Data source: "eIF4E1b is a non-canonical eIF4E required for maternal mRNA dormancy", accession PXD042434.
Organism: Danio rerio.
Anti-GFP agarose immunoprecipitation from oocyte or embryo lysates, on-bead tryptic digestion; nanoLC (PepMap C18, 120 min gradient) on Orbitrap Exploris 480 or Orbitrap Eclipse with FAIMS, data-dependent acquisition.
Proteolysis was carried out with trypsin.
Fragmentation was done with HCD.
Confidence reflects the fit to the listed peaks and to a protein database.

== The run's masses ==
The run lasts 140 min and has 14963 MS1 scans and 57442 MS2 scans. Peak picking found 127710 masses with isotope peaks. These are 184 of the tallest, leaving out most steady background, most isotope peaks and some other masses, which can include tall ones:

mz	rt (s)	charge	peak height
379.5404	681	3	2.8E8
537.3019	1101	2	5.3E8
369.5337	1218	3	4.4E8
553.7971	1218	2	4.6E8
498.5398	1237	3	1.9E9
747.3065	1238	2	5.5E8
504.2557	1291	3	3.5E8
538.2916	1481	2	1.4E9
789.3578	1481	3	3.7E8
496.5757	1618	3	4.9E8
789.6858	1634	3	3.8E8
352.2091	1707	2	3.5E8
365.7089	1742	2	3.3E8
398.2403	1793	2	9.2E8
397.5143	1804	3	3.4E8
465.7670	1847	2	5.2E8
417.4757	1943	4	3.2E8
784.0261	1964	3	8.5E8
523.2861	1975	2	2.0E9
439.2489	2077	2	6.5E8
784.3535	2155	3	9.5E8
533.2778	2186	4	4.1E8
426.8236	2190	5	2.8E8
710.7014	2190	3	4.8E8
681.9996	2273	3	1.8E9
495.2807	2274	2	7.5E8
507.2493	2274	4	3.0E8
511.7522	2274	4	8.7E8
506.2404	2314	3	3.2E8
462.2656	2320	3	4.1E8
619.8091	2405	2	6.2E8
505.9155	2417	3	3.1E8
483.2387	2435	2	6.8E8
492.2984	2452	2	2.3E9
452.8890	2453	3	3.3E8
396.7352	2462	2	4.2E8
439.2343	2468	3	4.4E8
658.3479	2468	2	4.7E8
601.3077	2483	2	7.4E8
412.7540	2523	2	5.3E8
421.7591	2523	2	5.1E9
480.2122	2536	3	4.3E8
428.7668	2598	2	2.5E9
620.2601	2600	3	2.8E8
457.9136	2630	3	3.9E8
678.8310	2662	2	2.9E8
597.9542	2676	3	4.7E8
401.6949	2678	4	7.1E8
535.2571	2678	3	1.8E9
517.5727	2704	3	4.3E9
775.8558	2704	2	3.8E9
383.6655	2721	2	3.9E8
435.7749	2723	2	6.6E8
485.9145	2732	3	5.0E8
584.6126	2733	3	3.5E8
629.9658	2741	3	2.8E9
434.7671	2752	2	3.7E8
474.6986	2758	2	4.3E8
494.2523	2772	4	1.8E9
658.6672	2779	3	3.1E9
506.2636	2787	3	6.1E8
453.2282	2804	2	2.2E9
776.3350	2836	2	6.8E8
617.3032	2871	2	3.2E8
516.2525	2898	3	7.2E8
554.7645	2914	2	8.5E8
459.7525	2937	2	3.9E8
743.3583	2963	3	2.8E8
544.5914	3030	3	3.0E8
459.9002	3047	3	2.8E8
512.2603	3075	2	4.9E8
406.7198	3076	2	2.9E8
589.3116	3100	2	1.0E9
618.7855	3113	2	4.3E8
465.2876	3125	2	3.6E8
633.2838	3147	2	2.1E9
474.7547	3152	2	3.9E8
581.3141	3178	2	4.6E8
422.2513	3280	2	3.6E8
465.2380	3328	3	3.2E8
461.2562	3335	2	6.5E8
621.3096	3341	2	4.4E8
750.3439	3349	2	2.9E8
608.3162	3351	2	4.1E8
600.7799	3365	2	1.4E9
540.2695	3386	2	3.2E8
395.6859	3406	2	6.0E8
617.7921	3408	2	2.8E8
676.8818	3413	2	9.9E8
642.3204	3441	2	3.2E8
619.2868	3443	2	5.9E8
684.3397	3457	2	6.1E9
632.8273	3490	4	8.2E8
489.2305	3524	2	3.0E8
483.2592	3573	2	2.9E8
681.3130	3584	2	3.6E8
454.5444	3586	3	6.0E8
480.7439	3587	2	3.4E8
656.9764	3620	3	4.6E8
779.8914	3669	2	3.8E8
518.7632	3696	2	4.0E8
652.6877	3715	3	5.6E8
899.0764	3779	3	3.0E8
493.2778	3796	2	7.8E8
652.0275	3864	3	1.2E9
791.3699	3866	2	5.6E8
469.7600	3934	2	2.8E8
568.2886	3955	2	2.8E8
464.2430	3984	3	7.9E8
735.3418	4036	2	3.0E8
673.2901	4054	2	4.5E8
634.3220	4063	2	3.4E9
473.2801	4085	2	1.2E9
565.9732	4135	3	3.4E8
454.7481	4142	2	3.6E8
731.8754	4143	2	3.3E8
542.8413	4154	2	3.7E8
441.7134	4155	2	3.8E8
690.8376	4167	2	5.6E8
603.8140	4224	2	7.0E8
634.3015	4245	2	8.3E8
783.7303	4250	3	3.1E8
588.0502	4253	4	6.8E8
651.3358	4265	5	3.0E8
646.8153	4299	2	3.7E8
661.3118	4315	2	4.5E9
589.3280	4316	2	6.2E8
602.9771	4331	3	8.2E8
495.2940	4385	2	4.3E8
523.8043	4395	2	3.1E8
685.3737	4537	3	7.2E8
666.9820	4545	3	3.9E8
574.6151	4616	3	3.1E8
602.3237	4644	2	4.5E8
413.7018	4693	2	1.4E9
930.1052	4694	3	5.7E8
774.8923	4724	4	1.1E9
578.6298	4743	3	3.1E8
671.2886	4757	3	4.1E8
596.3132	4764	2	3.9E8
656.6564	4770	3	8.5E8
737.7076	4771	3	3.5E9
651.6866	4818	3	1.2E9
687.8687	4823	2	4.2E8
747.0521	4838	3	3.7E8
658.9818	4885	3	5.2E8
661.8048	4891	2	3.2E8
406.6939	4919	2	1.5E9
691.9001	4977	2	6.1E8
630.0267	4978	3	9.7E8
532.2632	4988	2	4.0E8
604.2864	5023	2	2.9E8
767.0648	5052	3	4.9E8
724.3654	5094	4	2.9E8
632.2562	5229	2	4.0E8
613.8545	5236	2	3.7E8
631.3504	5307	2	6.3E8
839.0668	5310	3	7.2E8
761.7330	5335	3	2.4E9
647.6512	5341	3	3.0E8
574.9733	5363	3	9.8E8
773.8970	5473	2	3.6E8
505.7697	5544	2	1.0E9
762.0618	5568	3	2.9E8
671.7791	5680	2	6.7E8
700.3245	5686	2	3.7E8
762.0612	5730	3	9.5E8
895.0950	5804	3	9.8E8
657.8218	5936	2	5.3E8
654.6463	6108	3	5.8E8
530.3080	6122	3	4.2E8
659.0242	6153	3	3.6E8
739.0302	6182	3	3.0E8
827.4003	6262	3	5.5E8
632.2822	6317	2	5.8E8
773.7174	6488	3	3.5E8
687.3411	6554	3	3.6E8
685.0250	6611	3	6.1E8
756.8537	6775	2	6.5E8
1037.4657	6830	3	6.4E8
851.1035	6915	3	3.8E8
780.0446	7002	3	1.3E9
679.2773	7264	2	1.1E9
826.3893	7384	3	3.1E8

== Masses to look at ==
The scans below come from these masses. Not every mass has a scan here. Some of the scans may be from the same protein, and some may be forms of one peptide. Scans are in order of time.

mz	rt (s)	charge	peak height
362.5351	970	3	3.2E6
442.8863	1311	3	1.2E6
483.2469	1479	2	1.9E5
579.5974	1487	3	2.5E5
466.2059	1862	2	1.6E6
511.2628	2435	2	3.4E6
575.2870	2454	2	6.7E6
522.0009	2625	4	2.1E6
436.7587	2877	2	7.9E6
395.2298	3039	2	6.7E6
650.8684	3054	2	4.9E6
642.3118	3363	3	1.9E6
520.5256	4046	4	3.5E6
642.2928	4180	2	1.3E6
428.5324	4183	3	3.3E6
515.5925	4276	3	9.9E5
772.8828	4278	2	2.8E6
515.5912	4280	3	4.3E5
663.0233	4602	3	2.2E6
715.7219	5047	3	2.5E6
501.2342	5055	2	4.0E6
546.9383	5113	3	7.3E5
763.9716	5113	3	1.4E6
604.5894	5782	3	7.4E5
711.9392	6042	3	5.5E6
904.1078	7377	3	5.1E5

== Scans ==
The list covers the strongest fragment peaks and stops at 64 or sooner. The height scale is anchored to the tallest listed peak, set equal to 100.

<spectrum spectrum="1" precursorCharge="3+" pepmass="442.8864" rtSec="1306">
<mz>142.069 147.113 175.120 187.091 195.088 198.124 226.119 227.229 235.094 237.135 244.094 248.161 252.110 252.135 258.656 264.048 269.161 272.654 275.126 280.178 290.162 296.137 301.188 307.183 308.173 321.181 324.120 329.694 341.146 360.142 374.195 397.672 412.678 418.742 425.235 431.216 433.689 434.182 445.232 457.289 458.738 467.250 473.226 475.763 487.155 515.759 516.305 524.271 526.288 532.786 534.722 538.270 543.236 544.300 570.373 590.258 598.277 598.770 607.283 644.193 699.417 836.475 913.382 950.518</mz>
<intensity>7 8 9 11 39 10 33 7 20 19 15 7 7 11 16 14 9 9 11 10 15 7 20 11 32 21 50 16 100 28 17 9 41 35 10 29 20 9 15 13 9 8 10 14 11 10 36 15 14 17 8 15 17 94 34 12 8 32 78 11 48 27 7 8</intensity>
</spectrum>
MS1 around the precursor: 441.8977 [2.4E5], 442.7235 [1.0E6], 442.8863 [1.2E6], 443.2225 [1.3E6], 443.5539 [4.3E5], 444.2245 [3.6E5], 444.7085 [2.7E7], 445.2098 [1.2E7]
Peptide candidates:
1. LC[+45.9877]NNHEIRPGK, very likely
Peak labels:
147.113	y_1+
301.188	y_3+
457.289	y_4+
570.373	y_5+
699.417	y_6+
836.475	y_7+
418.742	y_7++
950.518	y_8+
475.763	y_8++
532.786	y_9++
607.283	y_10++
467.250	y_8-NH3++
524.271	y_9-NH3++
598.277	y_10-H2O++
598.770	y_10-NH3++
235.094	a_2+

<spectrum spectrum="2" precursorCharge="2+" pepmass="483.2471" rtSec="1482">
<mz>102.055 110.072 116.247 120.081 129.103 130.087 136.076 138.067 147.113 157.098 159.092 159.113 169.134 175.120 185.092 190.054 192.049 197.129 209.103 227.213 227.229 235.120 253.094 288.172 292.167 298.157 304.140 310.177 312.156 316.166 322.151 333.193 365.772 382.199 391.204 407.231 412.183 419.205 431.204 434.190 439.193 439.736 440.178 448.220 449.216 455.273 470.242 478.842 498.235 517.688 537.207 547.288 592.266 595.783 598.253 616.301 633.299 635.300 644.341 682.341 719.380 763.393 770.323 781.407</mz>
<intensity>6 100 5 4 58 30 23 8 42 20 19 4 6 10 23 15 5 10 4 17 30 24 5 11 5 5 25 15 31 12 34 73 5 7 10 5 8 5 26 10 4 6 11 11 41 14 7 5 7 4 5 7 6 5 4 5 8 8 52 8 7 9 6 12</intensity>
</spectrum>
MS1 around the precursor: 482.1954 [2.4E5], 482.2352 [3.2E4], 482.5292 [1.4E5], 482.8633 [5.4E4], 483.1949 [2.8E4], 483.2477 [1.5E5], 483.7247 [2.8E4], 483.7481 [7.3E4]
Peptide candidates:
1. SPHPVDWK, near certain
Peak labels:
147.113	y_1+
333.193	y_2+
448.220	y_3+
547.288	y_4+
644.341	y_5+
781.407	y_6+
391.204	y_6++
185.092	b_2+
322.151	b_3+
419.205	b_4+
633.299	b_6+
129.103	y_1-H2O+
130.087	y_1-NH3+
316.166	y_2-NH3+
763.393	y_6-H2O+
382.199	y_6-H2O++
304.140	b_3-H2O+
157.098	a_2+
169.134	internal PV-CO
197.129	internal PV
235.120	internal PH
312.156	internal PVD
449.216	internal HPVD
498.235	internal PVDW
110.072	imm H
159.092	imm W

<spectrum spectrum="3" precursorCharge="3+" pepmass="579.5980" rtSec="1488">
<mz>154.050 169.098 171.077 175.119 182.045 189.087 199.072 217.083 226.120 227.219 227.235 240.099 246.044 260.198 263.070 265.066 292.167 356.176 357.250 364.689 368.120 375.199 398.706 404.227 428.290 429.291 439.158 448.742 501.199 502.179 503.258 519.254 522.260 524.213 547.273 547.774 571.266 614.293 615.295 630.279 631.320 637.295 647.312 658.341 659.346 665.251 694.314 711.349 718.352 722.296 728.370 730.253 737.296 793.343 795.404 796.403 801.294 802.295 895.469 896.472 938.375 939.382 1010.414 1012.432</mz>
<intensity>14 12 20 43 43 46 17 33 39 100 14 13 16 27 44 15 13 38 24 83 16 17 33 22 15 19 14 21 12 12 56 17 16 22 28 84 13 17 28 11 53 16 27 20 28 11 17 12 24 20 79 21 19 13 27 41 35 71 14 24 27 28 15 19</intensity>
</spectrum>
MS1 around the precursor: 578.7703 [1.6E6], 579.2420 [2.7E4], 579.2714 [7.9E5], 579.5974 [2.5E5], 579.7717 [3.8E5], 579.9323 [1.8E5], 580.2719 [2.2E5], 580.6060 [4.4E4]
Peptide candidates:
1. SEYKADEDAPQQAER, near certain
Peak labels:
175.119	y_1+
375.199	y_3+
503.258	y_4+
631.320	y_5+
728.370	y_6+
364.689	y_6++
217.083	b_2+
938.375	b_8+
614.293	y_5-NH3+
711.349	y_6-NH3+
356.176	y_6-NH3++
199.072	b_2-H2O+
189.087	a_2+
939.382	b_8+ M+1
Probably mixed in: DM[Oxidation]VHDDAPLK, charge 2, m/z 578.77; its peaks: y_2+ 260.198, b_2+ 263.070, y_3+ 357.250, y_4+ 428.290, y_6+ 658.341, y_7+ 795.404

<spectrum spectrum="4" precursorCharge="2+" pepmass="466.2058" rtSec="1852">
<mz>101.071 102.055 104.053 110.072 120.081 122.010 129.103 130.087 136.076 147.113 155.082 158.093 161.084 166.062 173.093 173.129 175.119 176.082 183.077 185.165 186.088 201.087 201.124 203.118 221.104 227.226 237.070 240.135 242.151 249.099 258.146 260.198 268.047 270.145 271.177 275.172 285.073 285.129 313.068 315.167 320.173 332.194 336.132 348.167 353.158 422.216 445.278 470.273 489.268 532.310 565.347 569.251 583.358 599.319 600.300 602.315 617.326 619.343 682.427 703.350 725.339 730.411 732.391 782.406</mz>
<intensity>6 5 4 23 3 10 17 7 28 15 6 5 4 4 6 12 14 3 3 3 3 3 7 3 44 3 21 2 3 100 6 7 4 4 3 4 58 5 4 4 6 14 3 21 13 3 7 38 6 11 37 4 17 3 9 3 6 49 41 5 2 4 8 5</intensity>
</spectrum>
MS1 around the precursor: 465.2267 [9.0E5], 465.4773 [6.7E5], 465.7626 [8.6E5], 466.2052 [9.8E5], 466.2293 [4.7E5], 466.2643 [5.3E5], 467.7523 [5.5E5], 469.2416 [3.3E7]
Peptide candidates:
1. C[+45.9877]YSSLGQK, very likely
Peak labels:
147.113	y_1+
275.172	y_2+
332.194	y_3+
445.278	y_4+
532.310	y_5+
619.343	y_6+
782.406	y_7+
313.068	b_2+
129.103	y_1-H2O+
130.087	y_1-NH3+
258.146	y_2-NH3+
315.167	y_3-NH3+
602.315	y_6-NH3+
122.010	a_1+
285.073	a_2+
101.071	imm Q
136.076	imm Y

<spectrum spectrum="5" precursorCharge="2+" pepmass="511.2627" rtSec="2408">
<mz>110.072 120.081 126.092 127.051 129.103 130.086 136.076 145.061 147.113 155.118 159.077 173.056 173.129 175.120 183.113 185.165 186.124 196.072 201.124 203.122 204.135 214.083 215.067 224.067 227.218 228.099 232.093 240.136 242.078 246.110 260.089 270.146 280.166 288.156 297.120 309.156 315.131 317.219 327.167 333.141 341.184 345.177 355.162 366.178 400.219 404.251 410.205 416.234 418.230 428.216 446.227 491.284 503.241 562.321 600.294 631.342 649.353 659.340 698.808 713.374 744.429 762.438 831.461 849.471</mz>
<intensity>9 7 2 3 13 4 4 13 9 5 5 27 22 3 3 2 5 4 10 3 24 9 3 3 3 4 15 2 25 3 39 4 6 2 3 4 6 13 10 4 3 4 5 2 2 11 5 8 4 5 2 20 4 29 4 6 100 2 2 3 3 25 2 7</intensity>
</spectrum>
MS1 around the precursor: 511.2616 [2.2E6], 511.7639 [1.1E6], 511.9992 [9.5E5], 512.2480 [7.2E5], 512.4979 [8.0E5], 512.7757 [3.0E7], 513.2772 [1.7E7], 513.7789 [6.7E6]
Peptide candidates:
1. DGSLSASSLGK, near certain
Peak labels:
147.113	y_1+
204.135	y_2+
317.219	y_3+
404.251	y_4+
491.284	y_5+
562.321	y_6+
649.353	y_7+
762.438	y_8+
849.471	y_9+
173.056	b_2+
260.089	b_3+
129.103	y_1-H2O+
130.086	y_1-NH3+
186.124	y_2-H2O+
631.342	y_7-H2O+
744.429	y_8-H2O+
831.461	y_9-H2O+
416.234	y_9-H2O++
242.078	b_3-H2O+
355.162	b_4-H2O+
145.061	a_2+
232.093	a_3+
159.077	internal SA
173.129	internal SL-CO
183.113	internal SL-H2O
201.124	internal SL
228.099	internal SAS-H2O
246.110	internal SAS
270.146	internal SLS-H2O
288.156	internal SLS
333.141	internal SASS
345.177	internal GSLS

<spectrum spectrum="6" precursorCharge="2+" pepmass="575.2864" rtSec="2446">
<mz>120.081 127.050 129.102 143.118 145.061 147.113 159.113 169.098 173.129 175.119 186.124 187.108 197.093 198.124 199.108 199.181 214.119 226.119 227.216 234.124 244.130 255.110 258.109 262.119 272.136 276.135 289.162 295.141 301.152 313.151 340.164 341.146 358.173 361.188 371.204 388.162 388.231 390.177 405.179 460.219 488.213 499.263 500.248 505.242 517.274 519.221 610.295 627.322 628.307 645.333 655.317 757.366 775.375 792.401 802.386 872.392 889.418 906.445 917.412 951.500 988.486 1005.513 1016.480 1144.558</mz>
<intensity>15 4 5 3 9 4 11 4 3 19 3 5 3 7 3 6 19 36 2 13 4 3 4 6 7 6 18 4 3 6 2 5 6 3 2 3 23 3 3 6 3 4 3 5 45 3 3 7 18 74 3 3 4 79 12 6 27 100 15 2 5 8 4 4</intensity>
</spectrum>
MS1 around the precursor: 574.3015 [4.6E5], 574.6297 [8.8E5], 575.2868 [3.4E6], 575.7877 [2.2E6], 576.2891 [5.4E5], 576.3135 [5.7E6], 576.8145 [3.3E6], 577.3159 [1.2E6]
Peptide candidates:
1. GSVNFQEVNR, near certain
Peak labels:
175.119	y_1+
289.162	y_2+
388.231	y_3+
517.274	y_4+
645.333	y_5+
792.401	y_6+
906.445	y_7+
1005.513	y_8+
145.061	b_2+
244.130	b_3+
358.173	b_4+
505.242	b_5+
272.136	y_2-NH3+
371.204	y_3-NH3+
499.263	y_4-H2O+
500.248	y_4-NH3+
627.322	y_5-H2O+
628.307	y_5-NH3+
775.375	y_6-NH3+
889.418	y_7-NH3+
988.486	y_8-NH3+
127.050	b_2-H2O+
226.119	b_3-H2O+
340.164	b_4-H2O+
341.146	b_4-NH3+
488.213	b_5-NH3+
159.113	internal SV-CO
169.098	internal SV-H2O
186.124	internal VN-CO
187.108	internal SV
214.119	internal VN
234.124	internal NF-CO
258.109	internal QE
262.119	internal NF
276.135	internal FQ
301.152	internal SVN
361.188	internal VNF
390.177	internal NFQ
405.179	internal FQE
519.221	internal NFQE
120.081	imm F

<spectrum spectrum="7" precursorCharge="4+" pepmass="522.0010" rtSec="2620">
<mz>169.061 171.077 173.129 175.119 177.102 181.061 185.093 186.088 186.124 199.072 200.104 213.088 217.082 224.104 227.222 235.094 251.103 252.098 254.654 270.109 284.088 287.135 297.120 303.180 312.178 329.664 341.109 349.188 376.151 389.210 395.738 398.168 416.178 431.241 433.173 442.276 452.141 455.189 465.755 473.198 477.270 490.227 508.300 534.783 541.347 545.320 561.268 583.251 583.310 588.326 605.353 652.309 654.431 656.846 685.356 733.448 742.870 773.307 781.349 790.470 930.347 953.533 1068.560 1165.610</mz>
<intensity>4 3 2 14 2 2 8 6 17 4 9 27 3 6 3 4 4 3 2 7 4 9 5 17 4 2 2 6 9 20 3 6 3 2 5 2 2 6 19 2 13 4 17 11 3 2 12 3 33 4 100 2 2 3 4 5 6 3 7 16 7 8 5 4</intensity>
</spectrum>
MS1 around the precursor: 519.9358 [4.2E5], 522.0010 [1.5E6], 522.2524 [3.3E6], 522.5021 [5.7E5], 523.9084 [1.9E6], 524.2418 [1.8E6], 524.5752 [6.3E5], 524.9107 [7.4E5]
Peptide candidates:
1. ESAQGQN[Deamidated]GFPDYGKPPVHR, very likely
Peak labels:
175.119	y_1+
312.178	y_2+
508.300	y_4+
254.654	y_4++
605.353	y_5+
303.180	y_5++
733.448	y_6+
790.470	y_7+
395.738	y_7++
953.533	y_8+
477.270	y_8++
1068.560	y_9+
534.783	y_9++
1165.610	y_10+
583.310	y_10++
389.210	y_10+++
656.846	y_11++
685.356	y_12++
742.870	y_13++
217.082	b_2+
416.178	b_4+
473.198	b_5+
773.307	b_8+
588.326	y_5-NH3+
199.072	b_2-H2O+
270.109	b_3-H2O+
398.168	b_4-H2O+
455.189	b_5-H2O+
583.251	b_6-H2O+
185.093	internal PD-CO
186.088	internal QG
186.124	internal GK
200.104	internal AQ
213.088	internal PD
287.135	internal SAQ
349.188	internal YGK
376.151	internal PDY
431.241	internal PPVH
433.173	internal PDYG
561.268	internal PDYGK

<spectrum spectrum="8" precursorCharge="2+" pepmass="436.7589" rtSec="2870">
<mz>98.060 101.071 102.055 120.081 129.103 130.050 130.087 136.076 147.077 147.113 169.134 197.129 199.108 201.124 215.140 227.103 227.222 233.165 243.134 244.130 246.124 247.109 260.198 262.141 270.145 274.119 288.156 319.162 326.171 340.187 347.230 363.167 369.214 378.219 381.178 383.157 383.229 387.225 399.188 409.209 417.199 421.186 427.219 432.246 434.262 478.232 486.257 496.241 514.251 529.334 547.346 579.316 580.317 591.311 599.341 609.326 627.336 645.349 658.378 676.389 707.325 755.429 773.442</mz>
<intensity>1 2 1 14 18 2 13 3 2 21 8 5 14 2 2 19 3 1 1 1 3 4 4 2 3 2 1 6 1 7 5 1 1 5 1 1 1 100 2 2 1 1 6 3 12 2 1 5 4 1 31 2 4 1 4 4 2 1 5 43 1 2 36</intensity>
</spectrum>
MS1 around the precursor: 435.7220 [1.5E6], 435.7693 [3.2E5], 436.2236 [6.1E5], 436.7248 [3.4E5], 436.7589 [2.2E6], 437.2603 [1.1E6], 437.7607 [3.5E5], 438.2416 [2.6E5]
Peptide candidates:
1. VPELSSLK, near certain
Peak labels:
147.113	y_1+
260.198	y_2+
347.230	y_3+
434.262	y_4+
547.346	y_5+
676.389	y_6+
773.442	y_7+
387.225	y_7++
197.129	b_2+
326.171	b_3+
129.103	y_1-H2O+
130.087	y_1-NH3+
529.334	y_5-H2O+
658.378	y_6-H2O+
755.429	y_7-H2O+
378.219	y_7-H2O++
169.134	a_2+
199.108	internal PE-CO
201.124	internal LS
215.140	internal EL-CO
227.103	internal PE
243.134	internal EL
270.145	internal LSS-H2O
288.156	internal LSS
340.187	internal PEL
417.199	internal ELSS
427.219	internal PELS
514.251	internal PELSS
627.336	internal PELSSL
102.055	imm E

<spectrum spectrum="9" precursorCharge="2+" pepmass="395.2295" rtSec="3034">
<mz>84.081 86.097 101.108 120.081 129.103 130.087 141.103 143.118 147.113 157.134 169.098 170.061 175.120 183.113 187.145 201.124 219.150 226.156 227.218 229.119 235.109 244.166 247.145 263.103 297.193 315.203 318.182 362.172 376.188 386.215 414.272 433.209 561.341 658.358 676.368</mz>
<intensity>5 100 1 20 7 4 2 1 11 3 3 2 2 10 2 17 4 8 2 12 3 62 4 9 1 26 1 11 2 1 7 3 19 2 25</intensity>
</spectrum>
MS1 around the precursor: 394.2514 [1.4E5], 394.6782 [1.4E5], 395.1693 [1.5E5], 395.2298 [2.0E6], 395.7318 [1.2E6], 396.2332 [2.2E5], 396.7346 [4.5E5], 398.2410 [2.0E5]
Peptide candidates:
1. LDFVAPK, near certain
Peak labels:
147.113	y_1+
244.166	y_2+
315.203	y_3+
414.272	y_4+
561.341	y_5+
676.368	y_6+
229.119	b_2+
376.188	b_3+
129.103	y_1-H2O+
130.087	y_1-NH3+
226.156	y_2-H2O+
297.193	y_3-H2O+
658.358	y_6-H2O+
201.124	a_2+
141.103	internal AP-CO
169.098	internal AP
219.150	internal FV-CO
235.109	internal DF-CO
247.145	internal FV
263.103	internal DF
318.182	internal FVA
362.172	internal DFV
433.209	internal DFVA
84.081	imm K-NH3
86.097	imm L/I
101.108	imm K
120.081	imm F

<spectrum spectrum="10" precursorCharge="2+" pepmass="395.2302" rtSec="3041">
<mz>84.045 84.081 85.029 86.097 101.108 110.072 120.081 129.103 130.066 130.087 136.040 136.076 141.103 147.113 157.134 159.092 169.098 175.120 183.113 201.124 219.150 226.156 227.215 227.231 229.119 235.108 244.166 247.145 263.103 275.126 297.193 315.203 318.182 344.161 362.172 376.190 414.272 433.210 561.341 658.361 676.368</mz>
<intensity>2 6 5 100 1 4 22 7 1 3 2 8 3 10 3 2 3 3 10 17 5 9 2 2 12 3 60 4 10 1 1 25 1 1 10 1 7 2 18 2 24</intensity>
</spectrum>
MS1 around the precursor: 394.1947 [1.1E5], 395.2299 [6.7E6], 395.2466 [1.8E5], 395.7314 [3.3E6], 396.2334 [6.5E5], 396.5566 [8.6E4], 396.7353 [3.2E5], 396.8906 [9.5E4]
Same precursor as scan 9 and at about the same time. Shared peaks include that scan's b_2+, b_3+, y_1+, y_2+, y_3+, y_4+, y_5+ and y_6+.
Peptide candidates:
1. LDFVAPK, near certain
Peak labels:
147.113	y_1+
244.166	y_2+
315.203	y_3+
414.272	y_4+
561.341	y_5+
676.368	y_6+
229.119	b_2+
376.190	b_3+
129.103	y_1-H2O+
130.087	y_1-NH3+
226.156	y_2-H2O+
297.193	y_3-H2O+
658.361	y_6-H2O+
201.124	a_2+
141.103	internal AP-CO
169.098	internal AP
219.150	internal FV-CO
235.108	internal DF-CO
247.145	internal FV
263.103	internal DF
318.182	internal FVA
362.172	internal DFV
433.210	internal DFVA
84.081	imm K-NH3
86.097	imm L/I
101.108	imm K
120.081	imm F

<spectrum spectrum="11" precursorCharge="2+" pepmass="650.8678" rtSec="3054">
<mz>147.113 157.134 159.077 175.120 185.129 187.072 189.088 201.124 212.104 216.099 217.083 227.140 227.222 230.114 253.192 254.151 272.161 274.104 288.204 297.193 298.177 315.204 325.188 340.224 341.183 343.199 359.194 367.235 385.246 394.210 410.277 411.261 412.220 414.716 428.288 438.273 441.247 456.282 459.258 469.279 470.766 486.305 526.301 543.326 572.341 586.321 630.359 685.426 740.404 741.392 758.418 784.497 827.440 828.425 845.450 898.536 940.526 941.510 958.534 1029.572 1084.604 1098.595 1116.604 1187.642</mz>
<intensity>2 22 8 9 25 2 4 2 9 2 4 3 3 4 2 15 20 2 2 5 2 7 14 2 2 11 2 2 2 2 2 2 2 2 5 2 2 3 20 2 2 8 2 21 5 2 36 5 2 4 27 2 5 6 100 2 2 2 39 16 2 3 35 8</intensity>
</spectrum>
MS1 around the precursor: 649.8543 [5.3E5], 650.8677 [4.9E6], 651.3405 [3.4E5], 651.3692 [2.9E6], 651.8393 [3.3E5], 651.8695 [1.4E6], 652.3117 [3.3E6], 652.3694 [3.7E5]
Peptide candidates:
1. LASALSQSGPTLR, near certain
Peak labels:
175.120	y_1+
288.204	y_2+
486.305	y_4+
543.326	y_5+
630.359	y_6+
845.450	y_8+
958.534	y_9+
1029.572	y_10+
1116.604	y_11+
1187.642	y_12+
185.129	b_2+
272.161	b_3+
343.199	b_4+
456.282	b_5+
469.279	y_4-NH3+
526.301	y_5-NH3+
827.440	y_8-H2O+
828.425	y_8-NH3+
414.716	y_8-NH3++
940.526	y_9-H2O+
941.510	y_9-NH3+
470.766	y_9-H2O++
1098.595	y_11-H2O+
254.151	b_3-H2O+
325.188	b_4-H2O+
438.273	b_5-H2O+
157.134	a_2+
315.204	a_4+
428.288	a_5+
159.077	internal AS
201.124	internal LS
212.104	internal ASA-H2O
216.099	internal SQ
230.114	internal ASA
359.194	internal SALS

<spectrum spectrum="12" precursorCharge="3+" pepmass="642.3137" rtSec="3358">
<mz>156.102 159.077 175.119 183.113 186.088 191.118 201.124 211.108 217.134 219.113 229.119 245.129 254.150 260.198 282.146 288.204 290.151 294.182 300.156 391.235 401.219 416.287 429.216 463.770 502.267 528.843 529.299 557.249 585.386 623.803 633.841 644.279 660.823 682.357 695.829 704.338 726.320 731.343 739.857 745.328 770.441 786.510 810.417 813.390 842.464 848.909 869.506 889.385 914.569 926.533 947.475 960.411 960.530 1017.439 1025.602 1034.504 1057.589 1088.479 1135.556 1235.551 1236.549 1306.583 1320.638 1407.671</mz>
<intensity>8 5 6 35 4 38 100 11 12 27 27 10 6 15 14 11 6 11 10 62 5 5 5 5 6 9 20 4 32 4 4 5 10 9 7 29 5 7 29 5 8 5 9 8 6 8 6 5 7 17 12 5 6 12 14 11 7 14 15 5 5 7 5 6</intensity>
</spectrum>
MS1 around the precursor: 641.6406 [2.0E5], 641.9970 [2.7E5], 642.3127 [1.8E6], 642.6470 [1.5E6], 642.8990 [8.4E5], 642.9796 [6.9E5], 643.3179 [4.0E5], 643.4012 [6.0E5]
Peptide candidates:
1. EVAFASGQTSHQYQPFK, near certain
Peak labels:
294.182	y_2+
391.235	y_3+
682.357	y_5+
810.417	y_6+
947.475	y_7+
1034.504	y_8+
1135.556	y_9+
1320.638	y_11+
660.823	y_11++
1407.671	y_12+
704.338	y_12++
739.857	y_13++
813.390	y_14++
848.909	y_15++
229.119	b_2+
300.156	b_3+
502.267	y_4-NH3+
623.803	y_10-NH3++
695.829	y_12-NH3++
731.343	y_13-NH3++
211.108	b_2-H2O+
282.146	b_3-H2O+
429.216	b_4-H2O+
201.124	a_2+
159.077	internal AS
186.088	internal GQ
191.118	internal AF-CO
217.134	internal PF-CO
219.113	internal AF
245.129	internal PF
290.151	internal AFA
557.249	internal HQYQ

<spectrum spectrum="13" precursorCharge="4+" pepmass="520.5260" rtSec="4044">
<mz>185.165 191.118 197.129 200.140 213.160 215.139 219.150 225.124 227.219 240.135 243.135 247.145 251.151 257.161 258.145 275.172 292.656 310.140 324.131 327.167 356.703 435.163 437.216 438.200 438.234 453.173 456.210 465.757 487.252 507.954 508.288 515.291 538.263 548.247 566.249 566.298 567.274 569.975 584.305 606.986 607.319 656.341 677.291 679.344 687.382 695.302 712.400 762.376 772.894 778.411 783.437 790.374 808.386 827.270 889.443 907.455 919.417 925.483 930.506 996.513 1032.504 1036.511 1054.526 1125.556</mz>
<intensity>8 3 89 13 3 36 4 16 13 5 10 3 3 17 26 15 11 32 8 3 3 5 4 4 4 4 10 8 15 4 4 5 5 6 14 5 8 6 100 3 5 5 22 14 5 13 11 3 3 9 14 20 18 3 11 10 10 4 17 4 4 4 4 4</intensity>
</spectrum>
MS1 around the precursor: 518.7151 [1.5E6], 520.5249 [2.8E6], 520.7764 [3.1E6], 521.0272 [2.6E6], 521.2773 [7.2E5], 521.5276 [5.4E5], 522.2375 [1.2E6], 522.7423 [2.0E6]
Peptide candidates:
1. ELEGEHIEIVFAKPPDQK, near certain
Peak labels:
275.172	y_2+
487.252	y_4+
584.305	y_5+
292.656	y_5++
712.400	y_6+
356.703	y_6++
783.437	y_7+
930.506	y_8+
465.757	y_8++
515.291	y_9++
507.954	y_13+++
569.975	y_15+++
243.135	b_2+
695.302	b_6+
808.386	b_7+
257.161	y_2-H2O+
258.145	y_2-NH3+
566.298	y_5-H2O+
567.274	y_5-NH3+
225.124	b_2-H2O+
677.291	b_6-H2O+
790.374	b_7-H2O+
919.417	b_8-H2O+
1032.504	b_9-H2O+
215.139	a_2+
185.165	internal IV-CO
200.140	internal AK
213.160	internal IV
219.150	internal VF-CO
247.145	internal VF
251.151	internal HI
310.140	internal PPD
324.131	internal GEH
437.216	internal GEHI
438.200	internal PPDQ
438.234	internal KPPD
453.173	internal EGEH
508.288	y_13+++ M+1

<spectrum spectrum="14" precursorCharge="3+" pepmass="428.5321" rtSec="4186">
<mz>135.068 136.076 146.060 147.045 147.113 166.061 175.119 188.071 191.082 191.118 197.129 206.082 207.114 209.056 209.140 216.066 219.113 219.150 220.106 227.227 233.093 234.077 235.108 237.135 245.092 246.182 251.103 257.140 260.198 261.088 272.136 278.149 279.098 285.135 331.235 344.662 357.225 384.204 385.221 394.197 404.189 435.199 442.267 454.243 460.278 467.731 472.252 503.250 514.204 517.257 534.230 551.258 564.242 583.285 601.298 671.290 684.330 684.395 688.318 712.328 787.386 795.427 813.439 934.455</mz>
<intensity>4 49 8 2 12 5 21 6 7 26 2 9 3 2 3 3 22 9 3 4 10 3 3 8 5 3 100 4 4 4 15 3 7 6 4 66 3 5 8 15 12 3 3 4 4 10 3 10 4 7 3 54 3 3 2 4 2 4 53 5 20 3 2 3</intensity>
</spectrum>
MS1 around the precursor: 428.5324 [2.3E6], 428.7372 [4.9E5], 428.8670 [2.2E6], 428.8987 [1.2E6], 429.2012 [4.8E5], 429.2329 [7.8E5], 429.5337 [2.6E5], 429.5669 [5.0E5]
Peptide candidates:
1. DYAFVHFNDR, near certain
Peak labels:
175.119	y_1+
404.189	y_3+
551.258	y_4+
688.318	y_5+
344.662	y_5++
787.386	y_6+
394.197	y_6++
934.455	y_7+
467.731	y_7++
503.250	y_8++
279.098	b_2+
272.136	y_2-H2O+
534.230	y_4-NH3+
671.290	y_5-NH3+
261.088	b_2-H2O+
251.103	a_2+
191.118	internal AF-CO
207.114	internal YA-CO
209.140	internal VH-CO
219.113	internal AF
235.108	internal YA
237.135	internal VH
257.140	internal HF-CO
285.135	internal HF
384.204	internal FVH
514.204	internal HFND
136.076	imm Y

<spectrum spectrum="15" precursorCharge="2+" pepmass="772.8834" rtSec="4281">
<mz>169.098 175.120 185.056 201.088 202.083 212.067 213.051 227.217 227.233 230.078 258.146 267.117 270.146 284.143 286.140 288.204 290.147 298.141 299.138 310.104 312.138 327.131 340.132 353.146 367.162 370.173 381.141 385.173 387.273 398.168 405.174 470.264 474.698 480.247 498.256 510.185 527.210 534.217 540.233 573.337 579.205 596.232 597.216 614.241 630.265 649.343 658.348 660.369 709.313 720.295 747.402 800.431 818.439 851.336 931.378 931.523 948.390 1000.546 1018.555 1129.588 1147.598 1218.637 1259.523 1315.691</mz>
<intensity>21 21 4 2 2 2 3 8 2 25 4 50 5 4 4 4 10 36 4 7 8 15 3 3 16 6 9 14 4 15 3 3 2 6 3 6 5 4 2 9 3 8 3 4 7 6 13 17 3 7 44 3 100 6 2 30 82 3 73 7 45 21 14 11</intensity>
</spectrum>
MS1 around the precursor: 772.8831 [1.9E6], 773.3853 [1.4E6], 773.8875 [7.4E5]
Peptide candidates:
1. DNPAESIASSGEVLR, near certain
Peak labels:
175.120	y_1+
288.204	y_2+
387.273	y_3+
573.337	y_5+
660.369	y_6+
747.402	y_7+
818.439	y_8+
931.523	y_9+
1018.555	y_10+
1147.598	y_11+
1218.637	y_12+
1315.691	y_13+
658.348	y_13++
230.078	b_2+
327.131	b_3+
398.168	b_4+
527.210	b_5+
614.241	b_6+
800.431	y_8-H2O+
1000.546	y_10-H2O+
1129.588	y_11-H2O+
649.343	y_13-H2O++
212.067	b_2-H2O+
213.051	b_2-NH3+
310.104	b_3-NH3+
381.141	b_4-NH3+
510.185	b_5-NH3+
596.232	b_6-H2O+
597.216	b_6-NH3+
709.313	b_7-H2O+
202.083	a_2+
299.138	a_3+
370.173	a_4+
169.098	internal PA
201.088	internal AE
286.140	internal GEV
298.141	internal PAE
385.173	internal PAES
498.256	internal PAESI

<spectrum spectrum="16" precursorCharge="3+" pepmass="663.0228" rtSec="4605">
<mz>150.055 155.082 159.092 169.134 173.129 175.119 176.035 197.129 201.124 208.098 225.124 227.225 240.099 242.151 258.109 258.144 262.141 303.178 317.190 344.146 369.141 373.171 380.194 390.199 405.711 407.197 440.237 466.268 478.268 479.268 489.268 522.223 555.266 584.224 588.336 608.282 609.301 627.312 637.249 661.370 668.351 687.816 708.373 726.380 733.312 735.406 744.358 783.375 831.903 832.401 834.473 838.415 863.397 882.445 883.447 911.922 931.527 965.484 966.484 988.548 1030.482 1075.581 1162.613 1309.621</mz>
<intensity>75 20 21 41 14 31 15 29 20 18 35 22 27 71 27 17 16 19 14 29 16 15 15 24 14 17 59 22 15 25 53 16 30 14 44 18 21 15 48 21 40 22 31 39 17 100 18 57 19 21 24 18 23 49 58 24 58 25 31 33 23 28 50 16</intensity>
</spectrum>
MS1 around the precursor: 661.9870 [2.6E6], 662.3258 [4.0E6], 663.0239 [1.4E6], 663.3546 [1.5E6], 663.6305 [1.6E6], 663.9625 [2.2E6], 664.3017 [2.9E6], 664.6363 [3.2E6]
Peptide candidates:
1. LSQGGPSVVSSGPVFVVQDK, near certain
Peak labels:
262.141	y_2+
390.199	y_3+
489.268	y_4+
588.336	y_5+
735.406	y_6+
834.473	y_7+
931.527	y_8+
466.268	y_8++
988.548	y_9+
1075.581	y_10+
1162.613	y_11+
201.124	b_2+
627.312	b_7+
726.380	b_8+
373.171	y_3-NH3+
609.301	b_7-H2O+
708.373	b_8-H2O+
173.129	a_2+
Probably mixed in: LQQELDDLM[Oxidation]VDLDHQR, charge 3, m/z 661.99; its peaks: y_1+ 175.119, b_2+ 242.151, y_2+ 303.178, y_3+ 440.237, y_4+ 555.266, y_5+ 668.351, y_6+ 783.375, y_7+ 882.445

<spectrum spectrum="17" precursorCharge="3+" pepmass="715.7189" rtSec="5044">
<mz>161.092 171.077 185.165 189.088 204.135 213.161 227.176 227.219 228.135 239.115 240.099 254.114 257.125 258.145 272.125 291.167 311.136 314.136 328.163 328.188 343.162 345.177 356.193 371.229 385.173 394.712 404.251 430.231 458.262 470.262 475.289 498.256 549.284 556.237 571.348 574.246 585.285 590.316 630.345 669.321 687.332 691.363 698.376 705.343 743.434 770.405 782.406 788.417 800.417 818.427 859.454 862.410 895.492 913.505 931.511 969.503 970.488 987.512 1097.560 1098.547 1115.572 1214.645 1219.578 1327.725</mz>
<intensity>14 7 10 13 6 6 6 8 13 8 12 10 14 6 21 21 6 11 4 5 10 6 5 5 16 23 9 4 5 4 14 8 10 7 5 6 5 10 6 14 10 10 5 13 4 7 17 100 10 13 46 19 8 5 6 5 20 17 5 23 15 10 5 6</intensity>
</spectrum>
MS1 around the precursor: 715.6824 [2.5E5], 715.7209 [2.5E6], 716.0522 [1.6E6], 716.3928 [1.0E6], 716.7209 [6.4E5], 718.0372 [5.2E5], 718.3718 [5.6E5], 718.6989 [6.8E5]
Peptide candidates:
1. STTASSGLILVQQAPTDALSGK, near certain
Peak labels:
204.135	y_2+
291.167	y_3+
404.251	y_4+
475.289	y_5+
590.316	y_6+
691.363	y_7+
788.417	y_8+
394.712	y_8++
859.454	y_9+
430.231	y_9++
987.512	y_10+
1115.572	y_11+
1214.645	y_12+
1327.725	y_13+
189.088	b_2+
705.343	b_8+
818.427	b_9+
931.511	b_10+
458.262	y_5-NH3+
770.405	y_8-H2O+
969.503	y_10-H2O+
970.488	y_10-NH3+
1097.560	y_11-H2O+
1098.547	y_11-NH3+
549.284	y_11-H2O++
171.077	b_2-H2O+
272.125	b_3-H2O+
343.162	b_4-H2O+
574.246	b_7-H2O+
687.332	b_8-H2O+
800.417	b_9-H2O+
913.505	b_10-H2O+
161.092	a_2+
185.165	internal LV-CO
213.161	internal LV
227.176	internal LI
228.135	internal VQ
257.125	internal QQ
258.145	internal SGL
314.136	internal PTD
328.163	internal QQA
345.177	internal SSGL
356.193	internal VQQ
371.229	internal SGLI
385.173	internal APTD
498.256	internal PTDAL
585.285	internal PTDALS

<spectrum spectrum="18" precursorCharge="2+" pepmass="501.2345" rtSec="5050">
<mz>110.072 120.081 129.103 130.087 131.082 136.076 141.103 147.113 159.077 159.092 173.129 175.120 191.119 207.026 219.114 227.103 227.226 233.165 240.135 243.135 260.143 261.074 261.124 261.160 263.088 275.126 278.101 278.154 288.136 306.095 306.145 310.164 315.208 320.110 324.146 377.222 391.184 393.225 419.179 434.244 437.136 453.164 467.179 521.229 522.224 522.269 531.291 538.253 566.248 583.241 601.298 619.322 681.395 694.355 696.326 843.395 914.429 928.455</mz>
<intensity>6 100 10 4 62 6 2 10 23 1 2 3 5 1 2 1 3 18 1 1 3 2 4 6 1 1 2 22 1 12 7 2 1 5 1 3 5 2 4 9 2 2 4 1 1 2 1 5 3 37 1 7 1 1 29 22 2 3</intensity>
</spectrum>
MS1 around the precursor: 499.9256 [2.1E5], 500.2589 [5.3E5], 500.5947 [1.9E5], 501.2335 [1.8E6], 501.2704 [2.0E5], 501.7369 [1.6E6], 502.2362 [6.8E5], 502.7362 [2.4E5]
Peptide candidates:
1. SAFLC[+45.9877]GVMK, very likely
Peak labels:
147.113	y_1+
278.154	y_2+
377.222	y_3+
434.244	y_4+
583.241	y_5+
696.326	y_6+
843.395	y_7+
914.429	y_8+
159.077	b_2+
306.145	b_3+
129.103	y_1-H2O+
130.087	y_1-NH3+
260.143	y_2-H2O+
261.124	y_2-NH3+
288.136	b_3-H2O+
131.082	a_2+
191.119	internal AF-CO
207.026	internal C[+45.9877]G
219.114	internal AF
233.165	internal FL-CO
261.160	internal FL
263.088	internal LC[+45.9877]
306.095	internal C[+45.9877]GV
320.110	internal LC[+45.9877]G
419.179	internal LC[+45.9877]GV
437.136	internal C[+45.9877]GVM
467.179	internal FLC[+45.9877]G
120.081	imm F

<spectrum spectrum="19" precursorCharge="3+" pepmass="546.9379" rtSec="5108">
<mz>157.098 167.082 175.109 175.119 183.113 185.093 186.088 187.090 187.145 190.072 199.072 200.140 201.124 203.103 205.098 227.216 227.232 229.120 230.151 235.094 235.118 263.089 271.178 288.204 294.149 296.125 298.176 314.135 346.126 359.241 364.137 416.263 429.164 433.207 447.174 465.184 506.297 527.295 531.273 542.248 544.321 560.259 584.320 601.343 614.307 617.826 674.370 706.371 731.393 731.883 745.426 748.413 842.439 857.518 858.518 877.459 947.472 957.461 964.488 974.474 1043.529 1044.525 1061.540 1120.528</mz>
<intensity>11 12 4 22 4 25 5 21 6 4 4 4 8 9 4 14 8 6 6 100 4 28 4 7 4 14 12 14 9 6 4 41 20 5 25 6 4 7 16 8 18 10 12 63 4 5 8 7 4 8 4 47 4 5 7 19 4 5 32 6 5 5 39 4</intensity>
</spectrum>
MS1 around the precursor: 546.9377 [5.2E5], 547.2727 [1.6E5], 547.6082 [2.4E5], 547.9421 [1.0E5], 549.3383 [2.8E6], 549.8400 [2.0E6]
Peptide candidates:
1. C[+45.9877]ITTIPSEFGQGAIR, very likely
Peak labels:
175.119	y_1+
288.204	y_2+
359.241	y_3+
416.263	y_4+
544.321	y_5+
601.343	y_6+
748.413	y_7+
877.459	y_8+
964.488	y_9+
1061.540	y_10+
531.273	y_10++
263.089	b_2+
364.137	b_3+
465.184	b_4+
271.178	y_2-NH3+
527.295	y_5-NH3+
584.320	y_6-NH3+
1043.529	y_10-H2O+
346.126	b_3-H2O+
447.174	b_4-H2O+
560.259	b_5-H2O+
235.094	a_2+
157.098	internal PS-CO
167.082	internal PS-H2O
175.109	internal TT-CO
185.093	internal PS
186.088	internal GQ
203.103	internal TT
205.098	internal FG
296.125	internal PSE-H2O
298.176	internal IPS
314.135	internal PSE
1044.525	y_10-H2O+ M+1

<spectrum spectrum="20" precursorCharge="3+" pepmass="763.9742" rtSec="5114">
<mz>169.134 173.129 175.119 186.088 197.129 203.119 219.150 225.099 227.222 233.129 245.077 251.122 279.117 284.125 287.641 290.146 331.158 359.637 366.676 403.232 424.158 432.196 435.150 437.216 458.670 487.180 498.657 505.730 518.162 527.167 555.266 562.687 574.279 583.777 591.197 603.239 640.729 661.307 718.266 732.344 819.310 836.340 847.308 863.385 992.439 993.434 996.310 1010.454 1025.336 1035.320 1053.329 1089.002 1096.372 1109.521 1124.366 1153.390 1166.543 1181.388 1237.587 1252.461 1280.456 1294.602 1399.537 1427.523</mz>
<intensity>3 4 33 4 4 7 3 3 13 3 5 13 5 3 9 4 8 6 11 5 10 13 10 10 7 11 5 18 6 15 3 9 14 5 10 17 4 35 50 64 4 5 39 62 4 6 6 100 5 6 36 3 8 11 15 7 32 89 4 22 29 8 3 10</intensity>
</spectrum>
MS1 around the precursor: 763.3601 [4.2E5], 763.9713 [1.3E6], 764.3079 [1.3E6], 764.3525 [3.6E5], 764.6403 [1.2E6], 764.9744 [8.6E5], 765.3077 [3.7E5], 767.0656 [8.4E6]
Peptide candidates:
1. REC[+45.9877]PADEC[+45.9877]GAGVFMASHFDR, very likely
Peak labels:
175.119	y_1+
290.146	y_2+
437.216	y_3+
574.279	y_4+
287.641	y_4++
661.307	y_5+
331.158	y_5++
732.344	y_6+
366.676	y_6++
863.385	y_7+
432.196	y_7++
1010.454	y_8+
505.730	y_8++
1109.521	y_9+
555.266	y_9++
1166.543	y_10+
583.777	y_10++
1237.587	y_11+
1294.602	y_12+
435.150	b_3+
603.239	b_5+
718.266	b_6+
359.637	b_6++
847.308	b_7+
424.158	b_7++
996.310	b_8+
498.657	b_8++
1053.329	b_9+
527.167	b_9++
1124.366	b_10+
562.687	b_10++
1181.388	b_11+
591.197	b_11++
1280.456	b_12+
640.729	b_12++
1427.523	b_13+
992.439	y_8-H2O+
993.434	y_8-NH3+
1035.320	b_9-H2O+
518.162	b_9-H2O++
819.310	a_7+
1025.336	a_9+
1096.372	a_10+
1153.390	a_11+
1252.461	a_12+
1399.537	a_13+
186.088	internal GAG
225.099	internal SH
245.077	internal DE
251.122	internal FM-CO
279.117	internal FM
284.125	internal PAD

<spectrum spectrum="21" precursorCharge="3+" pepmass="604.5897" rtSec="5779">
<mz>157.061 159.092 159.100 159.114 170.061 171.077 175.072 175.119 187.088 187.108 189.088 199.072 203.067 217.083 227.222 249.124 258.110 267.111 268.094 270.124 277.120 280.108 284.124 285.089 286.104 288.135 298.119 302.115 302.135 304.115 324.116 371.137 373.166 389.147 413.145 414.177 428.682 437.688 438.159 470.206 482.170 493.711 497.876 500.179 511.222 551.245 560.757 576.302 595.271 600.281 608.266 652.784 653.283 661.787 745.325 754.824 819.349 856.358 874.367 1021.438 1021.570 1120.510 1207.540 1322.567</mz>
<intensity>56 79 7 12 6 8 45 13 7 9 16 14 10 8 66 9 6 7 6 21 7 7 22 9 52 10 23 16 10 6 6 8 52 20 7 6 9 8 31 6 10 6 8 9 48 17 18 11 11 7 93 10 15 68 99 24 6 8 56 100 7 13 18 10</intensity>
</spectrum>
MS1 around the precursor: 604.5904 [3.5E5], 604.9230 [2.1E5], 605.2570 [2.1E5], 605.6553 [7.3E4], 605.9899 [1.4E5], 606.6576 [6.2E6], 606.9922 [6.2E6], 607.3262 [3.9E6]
Peptide candidates:
1. SSEWDSVFEHGLGGC[+45.9877]R, very likely
Peak labels:
175.119	y_1+
324.116	y_2+
438.159	y_4+
551.245	y_5+
608.266	y_6+
745.325	y_7+
373.166	y_7++
874.367	y_8+
437.688	y_8++
1021.438	y_9+
511.222	y_9++
1120.510	y_10+
560.757	y_10++
1207.540	y_11+
1322.567	y_12+
661.787	y_12++
754.824	y_13++
819.349	y_14++
175.072	b_2+
304.115	b_3+
856.358	y_8-H2O+
428.682	y_8-H2O++
595.271	y_11-H2O++
652.784	y_12-H2O++
157.061	b_2-H2O+
286.104	b_3-H2O+
159.114	internal SV-CO
187.108	internal SV
189.088	internal SE-CO
199.072	internal SE-H2O
203.067	internal DS
217.083	internal SE
249.124	internal FE-CO
267.111	internal EH
277.120	internal FE
284.124	internal DSV-H2O
302.115	internal WD
302.135	internal DSV
371.137	internal WDS-H2O
389.147	internal WDS
414.177	internal FEH
159.092	imm W
653.283	y_12-H2O++ M+1

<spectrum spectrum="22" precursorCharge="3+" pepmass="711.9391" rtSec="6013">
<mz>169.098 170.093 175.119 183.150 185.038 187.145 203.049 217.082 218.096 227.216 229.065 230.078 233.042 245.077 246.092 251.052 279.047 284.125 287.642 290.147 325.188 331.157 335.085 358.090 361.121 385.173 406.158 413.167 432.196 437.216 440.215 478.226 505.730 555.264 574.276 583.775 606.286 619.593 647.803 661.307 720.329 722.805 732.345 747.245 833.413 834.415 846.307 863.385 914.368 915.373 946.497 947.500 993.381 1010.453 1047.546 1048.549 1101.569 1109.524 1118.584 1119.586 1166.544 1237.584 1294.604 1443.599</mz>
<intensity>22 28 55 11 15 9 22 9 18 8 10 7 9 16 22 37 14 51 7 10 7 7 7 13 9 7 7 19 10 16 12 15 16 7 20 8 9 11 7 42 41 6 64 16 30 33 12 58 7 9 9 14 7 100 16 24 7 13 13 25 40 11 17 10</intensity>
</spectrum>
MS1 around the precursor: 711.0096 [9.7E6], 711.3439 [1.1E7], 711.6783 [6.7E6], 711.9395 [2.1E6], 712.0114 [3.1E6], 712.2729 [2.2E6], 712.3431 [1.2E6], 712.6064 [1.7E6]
Compared with scan 20, the neutral mass is about 156.11 Da lighter. Shared peaks include scan 20's y_8+, y_8++, y_9+, y_9++, y_10+, y_10++, y_11+ and y_12+. Moved by the same mass: scan 20's b_3+ to 279.047 (b_2+ here).
Peptide candidates:
1. EC[+45.9877]PADEC[+45.9877]GAGVFMASHFDR, very likely
Peak labels:
175.119	y_1+
290.147	y_2+
437.216	y_3+
574.276	y_4+
287.642	y_4++
661.307	y_5+
331.157	y_5++
732.345	y_6+
863.385	y_7+
432.196	y_7++
1010.453	y_8+
505.730	y_8++
1109.524	y_9+
555.264	y_9++
1166.544	y_10+
583.775	y_10++
1237.584	y_11+
1294.604	y_12+
647.803	y_12++
1443.599	y_13+
279.047	b_2+
358.090	b_3-H2O+
251.052	a_2+
169.098	internal PA
217.082	internal DE-CO
245.077	internal DE
284.125	internal PAD
335.085	internal C[+45.9877]GAG
413.167	internal PADE
Probably mixed in: NMDPLNDNVATLLNQSTDR, charge 3, m/z 711.01; its peaks: b_2+ 246.092, b_3+ 361.121, y_4+ 478.226, y_5+ 606.286, y_6+ 720.329, y_7+ 833.413, b_8+ 914.368, y_8+ 946.497, y_9+ 1047.546, y_10+ 1118.584

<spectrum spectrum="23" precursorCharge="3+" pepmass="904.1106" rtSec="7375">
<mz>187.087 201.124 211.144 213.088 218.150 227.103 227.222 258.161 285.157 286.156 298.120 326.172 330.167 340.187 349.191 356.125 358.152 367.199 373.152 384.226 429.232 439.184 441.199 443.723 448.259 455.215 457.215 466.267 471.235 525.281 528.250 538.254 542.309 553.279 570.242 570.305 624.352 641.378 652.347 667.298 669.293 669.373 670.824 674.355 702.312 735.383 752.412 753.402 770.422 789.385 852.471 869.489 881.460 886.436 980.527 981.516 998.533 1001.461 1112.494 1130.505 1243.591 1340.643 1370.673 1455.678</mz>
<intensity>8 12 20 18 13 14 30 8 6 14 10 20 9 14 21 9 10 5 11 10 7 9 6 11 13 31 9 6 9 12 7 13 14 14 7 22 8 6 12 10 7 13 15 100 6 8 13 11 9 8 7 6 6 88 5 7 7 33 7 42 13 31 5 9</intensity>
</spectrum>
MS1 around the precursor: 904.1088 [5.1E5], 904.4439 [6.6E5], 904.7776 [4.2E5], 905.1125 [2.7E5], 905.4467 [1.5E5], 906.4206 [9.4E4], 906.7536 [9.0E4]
Peptide candidates:
1. VWGNLVTVEWADPIEDPDPEVMAK, near certain
Peak labels:
218.150	y_2+
349.191	y_3+
448.259	y_4+
674.355	y_6+
789.385	y_7+
886.436	y_8+
443.723	y_8++
1001.461	y_9+
1130.505	y_10+
1243.591	y_11+
1340.643	y_12+
670.824	y_12++
1455.678	y_13+
286.156	b_2+
457.215	b_4+
570.305	b_5+
669.373	b_6+
770.422	b_7+
869.489	b_8+
998.533	b_9+
1370.673	b_12+
201.124	y_2-NH3+
1112.494	y_10-H2O+
553.279	b_5-NH3+
652.347	b_6-NH3+
752.412	b_7-H2O+
753.402	b_7-NH3+
852.471	b_8-NH3+
980.527	b_9-H2O+
258.161	a_2+
542.309	a_5+
641.378	a_6+
211.144	internal PI
213.088	internal DP
227.103	internal PE
285.157	internal GNL
326.172	internal DPI
330.167	internal TVE
340.187	internal PIE
358.152	internal WGN
373.152	internal WAD
384.226	internal GNLV
429.232	internal VTVE
439.184	internal PDPE
441.199	internal DPEV
455.215	internal DPIE
471.235	internal WGNL
528.250	internal PEVMA
538.254	internal PDPEV
667.298	internal PIEDPD
669.293	internal PDPEVM

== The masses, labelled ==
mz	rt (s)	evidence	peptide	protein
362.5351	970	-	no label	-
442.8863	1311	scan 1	LC[+45.9877]NNHEIRPGK	syncrip
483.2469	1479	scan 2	SPHPVDWK	dhx36
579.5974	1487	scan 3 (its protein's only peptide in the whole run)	SEYKADEDAPQQAER	hnrnpul1l (rests on one peptide)
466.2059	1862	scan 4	C[+45.9877]YSSLGQK	Uncharacterized protein LOC100136863 precursor (A0A0R4IMM1)
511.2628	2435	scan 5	DGSLSASSLGK	Uncharacterized protein LOC100136863 precursor (A0A0R4IMM1)
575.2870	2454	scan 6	GSVNFQEVNR	Uncharacterized protein LOC100136863 precursor (A0A0R4IMM1)
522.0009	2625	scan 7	ESAQGQN[Deamidated]GFPDYGKPPVHR	Uncharacterized protein LOC100136863 precursor (A0A0R4IMM1)
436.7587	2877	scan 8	VPELSSLK	Uncharacterized protein LOC100136863 precursor (A0A0R4IMM1)
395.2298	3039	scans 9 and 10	LDFVAPK	Uncharacterized protein LOC100136863 precursor (A0A0R4IMM1)
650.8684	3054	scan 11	LASALSQSGPTLR	Uncharacterized protein LOC100136863 precursor (A0A0R4IMM1)
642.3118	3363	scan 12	EVAFASGQTSHQYQPFK	Uncharacterized protein LOC100136863 precursor (A0A0R4IMM1)
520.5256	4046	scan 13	ELEGEHIEIVFAKPPDQK	syncrip
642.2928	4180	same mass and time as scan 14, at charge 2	DYAFVHFNDR	syncrip
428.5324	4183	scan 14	DYAFVHFNDR	syncrip
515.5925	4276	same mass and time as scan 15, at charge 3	DNPAESIASSGEVLR	Uncharacterized protein LOC100136863 precursor (A0A0R4IMM1)
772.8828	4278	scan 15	DNPAESIASSGEVLR	Uncharacterized protein LOC100136863 precursor (A0A0R4IMM1)
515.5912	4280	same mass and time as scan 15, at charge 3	DNPAESIASSGEVLR	Uncharacterized protein LOC100136863 precursor (A0A0R4IMM1)
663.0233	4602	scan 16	LSQGGPSVVSSGPVFVVQDK	Uncharacterized protein LOC100136863 precursor (A0A0R4IMM1)
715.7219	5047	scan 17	STTASSGLILVQQAPTDALSGK	Uncharacterized protein LOC100136863 precursor (A0A0R4IMM1)
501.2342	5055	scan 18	SAFLC[+45.9877]GVMK	syncrip
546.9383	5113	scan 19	C[+45.9877]ITTIPSEFGQGAIR	Uncharacterized protein LOC100136863 precursor (A0A0R4IMM1)
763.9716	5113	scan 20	REC[+45.9877]PADEC[+45.9877]GAGVFMASHFDR	rps27a
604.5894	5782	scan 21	SSEWDSVFEHGLGGC[+45.9877]R	dhx36
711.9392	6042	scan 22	EC[+45.9877]PADEC[+45.9877]GAGVFMASHFDR	rps27a
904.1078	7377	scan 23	VWGNLVTVEWADPIEDPDPEVMAK	syncrip

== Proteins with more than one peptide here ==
- Scans 1, 13, 14, 18 and 23: 5 peptides of Heterogeneous nuclear ribonucleoprotein Q (syncrip, Q6NUZ3). These scans cover residues 92-100, 222-232, 313-336, 372-381 and 395-412 of its 630 residues.
- Scans 2 and 21: 2 peptides of ATP-dependent DNA/RNA helicase DHX36 (dhx36, A0A8M1NHJ3). These scans cover residues 38-53 and 987-994 of its 1037 residues.
- Scans 4, 5, 6, 7, 8, 9, 10, 11, 12, 15, 16, 17 and 19: 12 peptides of Uncharacterized protein LOC100136863 precursor (zgc:175136, A0A0R4IMM1). These scans cover residues 146-158, 163-170, 212-250, 263-273, 304-318, 372-393, 408-424, 565-579 and 600-624 of its 626 residues.
- Scans 20 and 22: 2 peptides of Ubiquitin-ribosomal protein eS31 fusion protein (rps27a, Q7SXA3). These scans cover residues 119-138 of its 156 residues.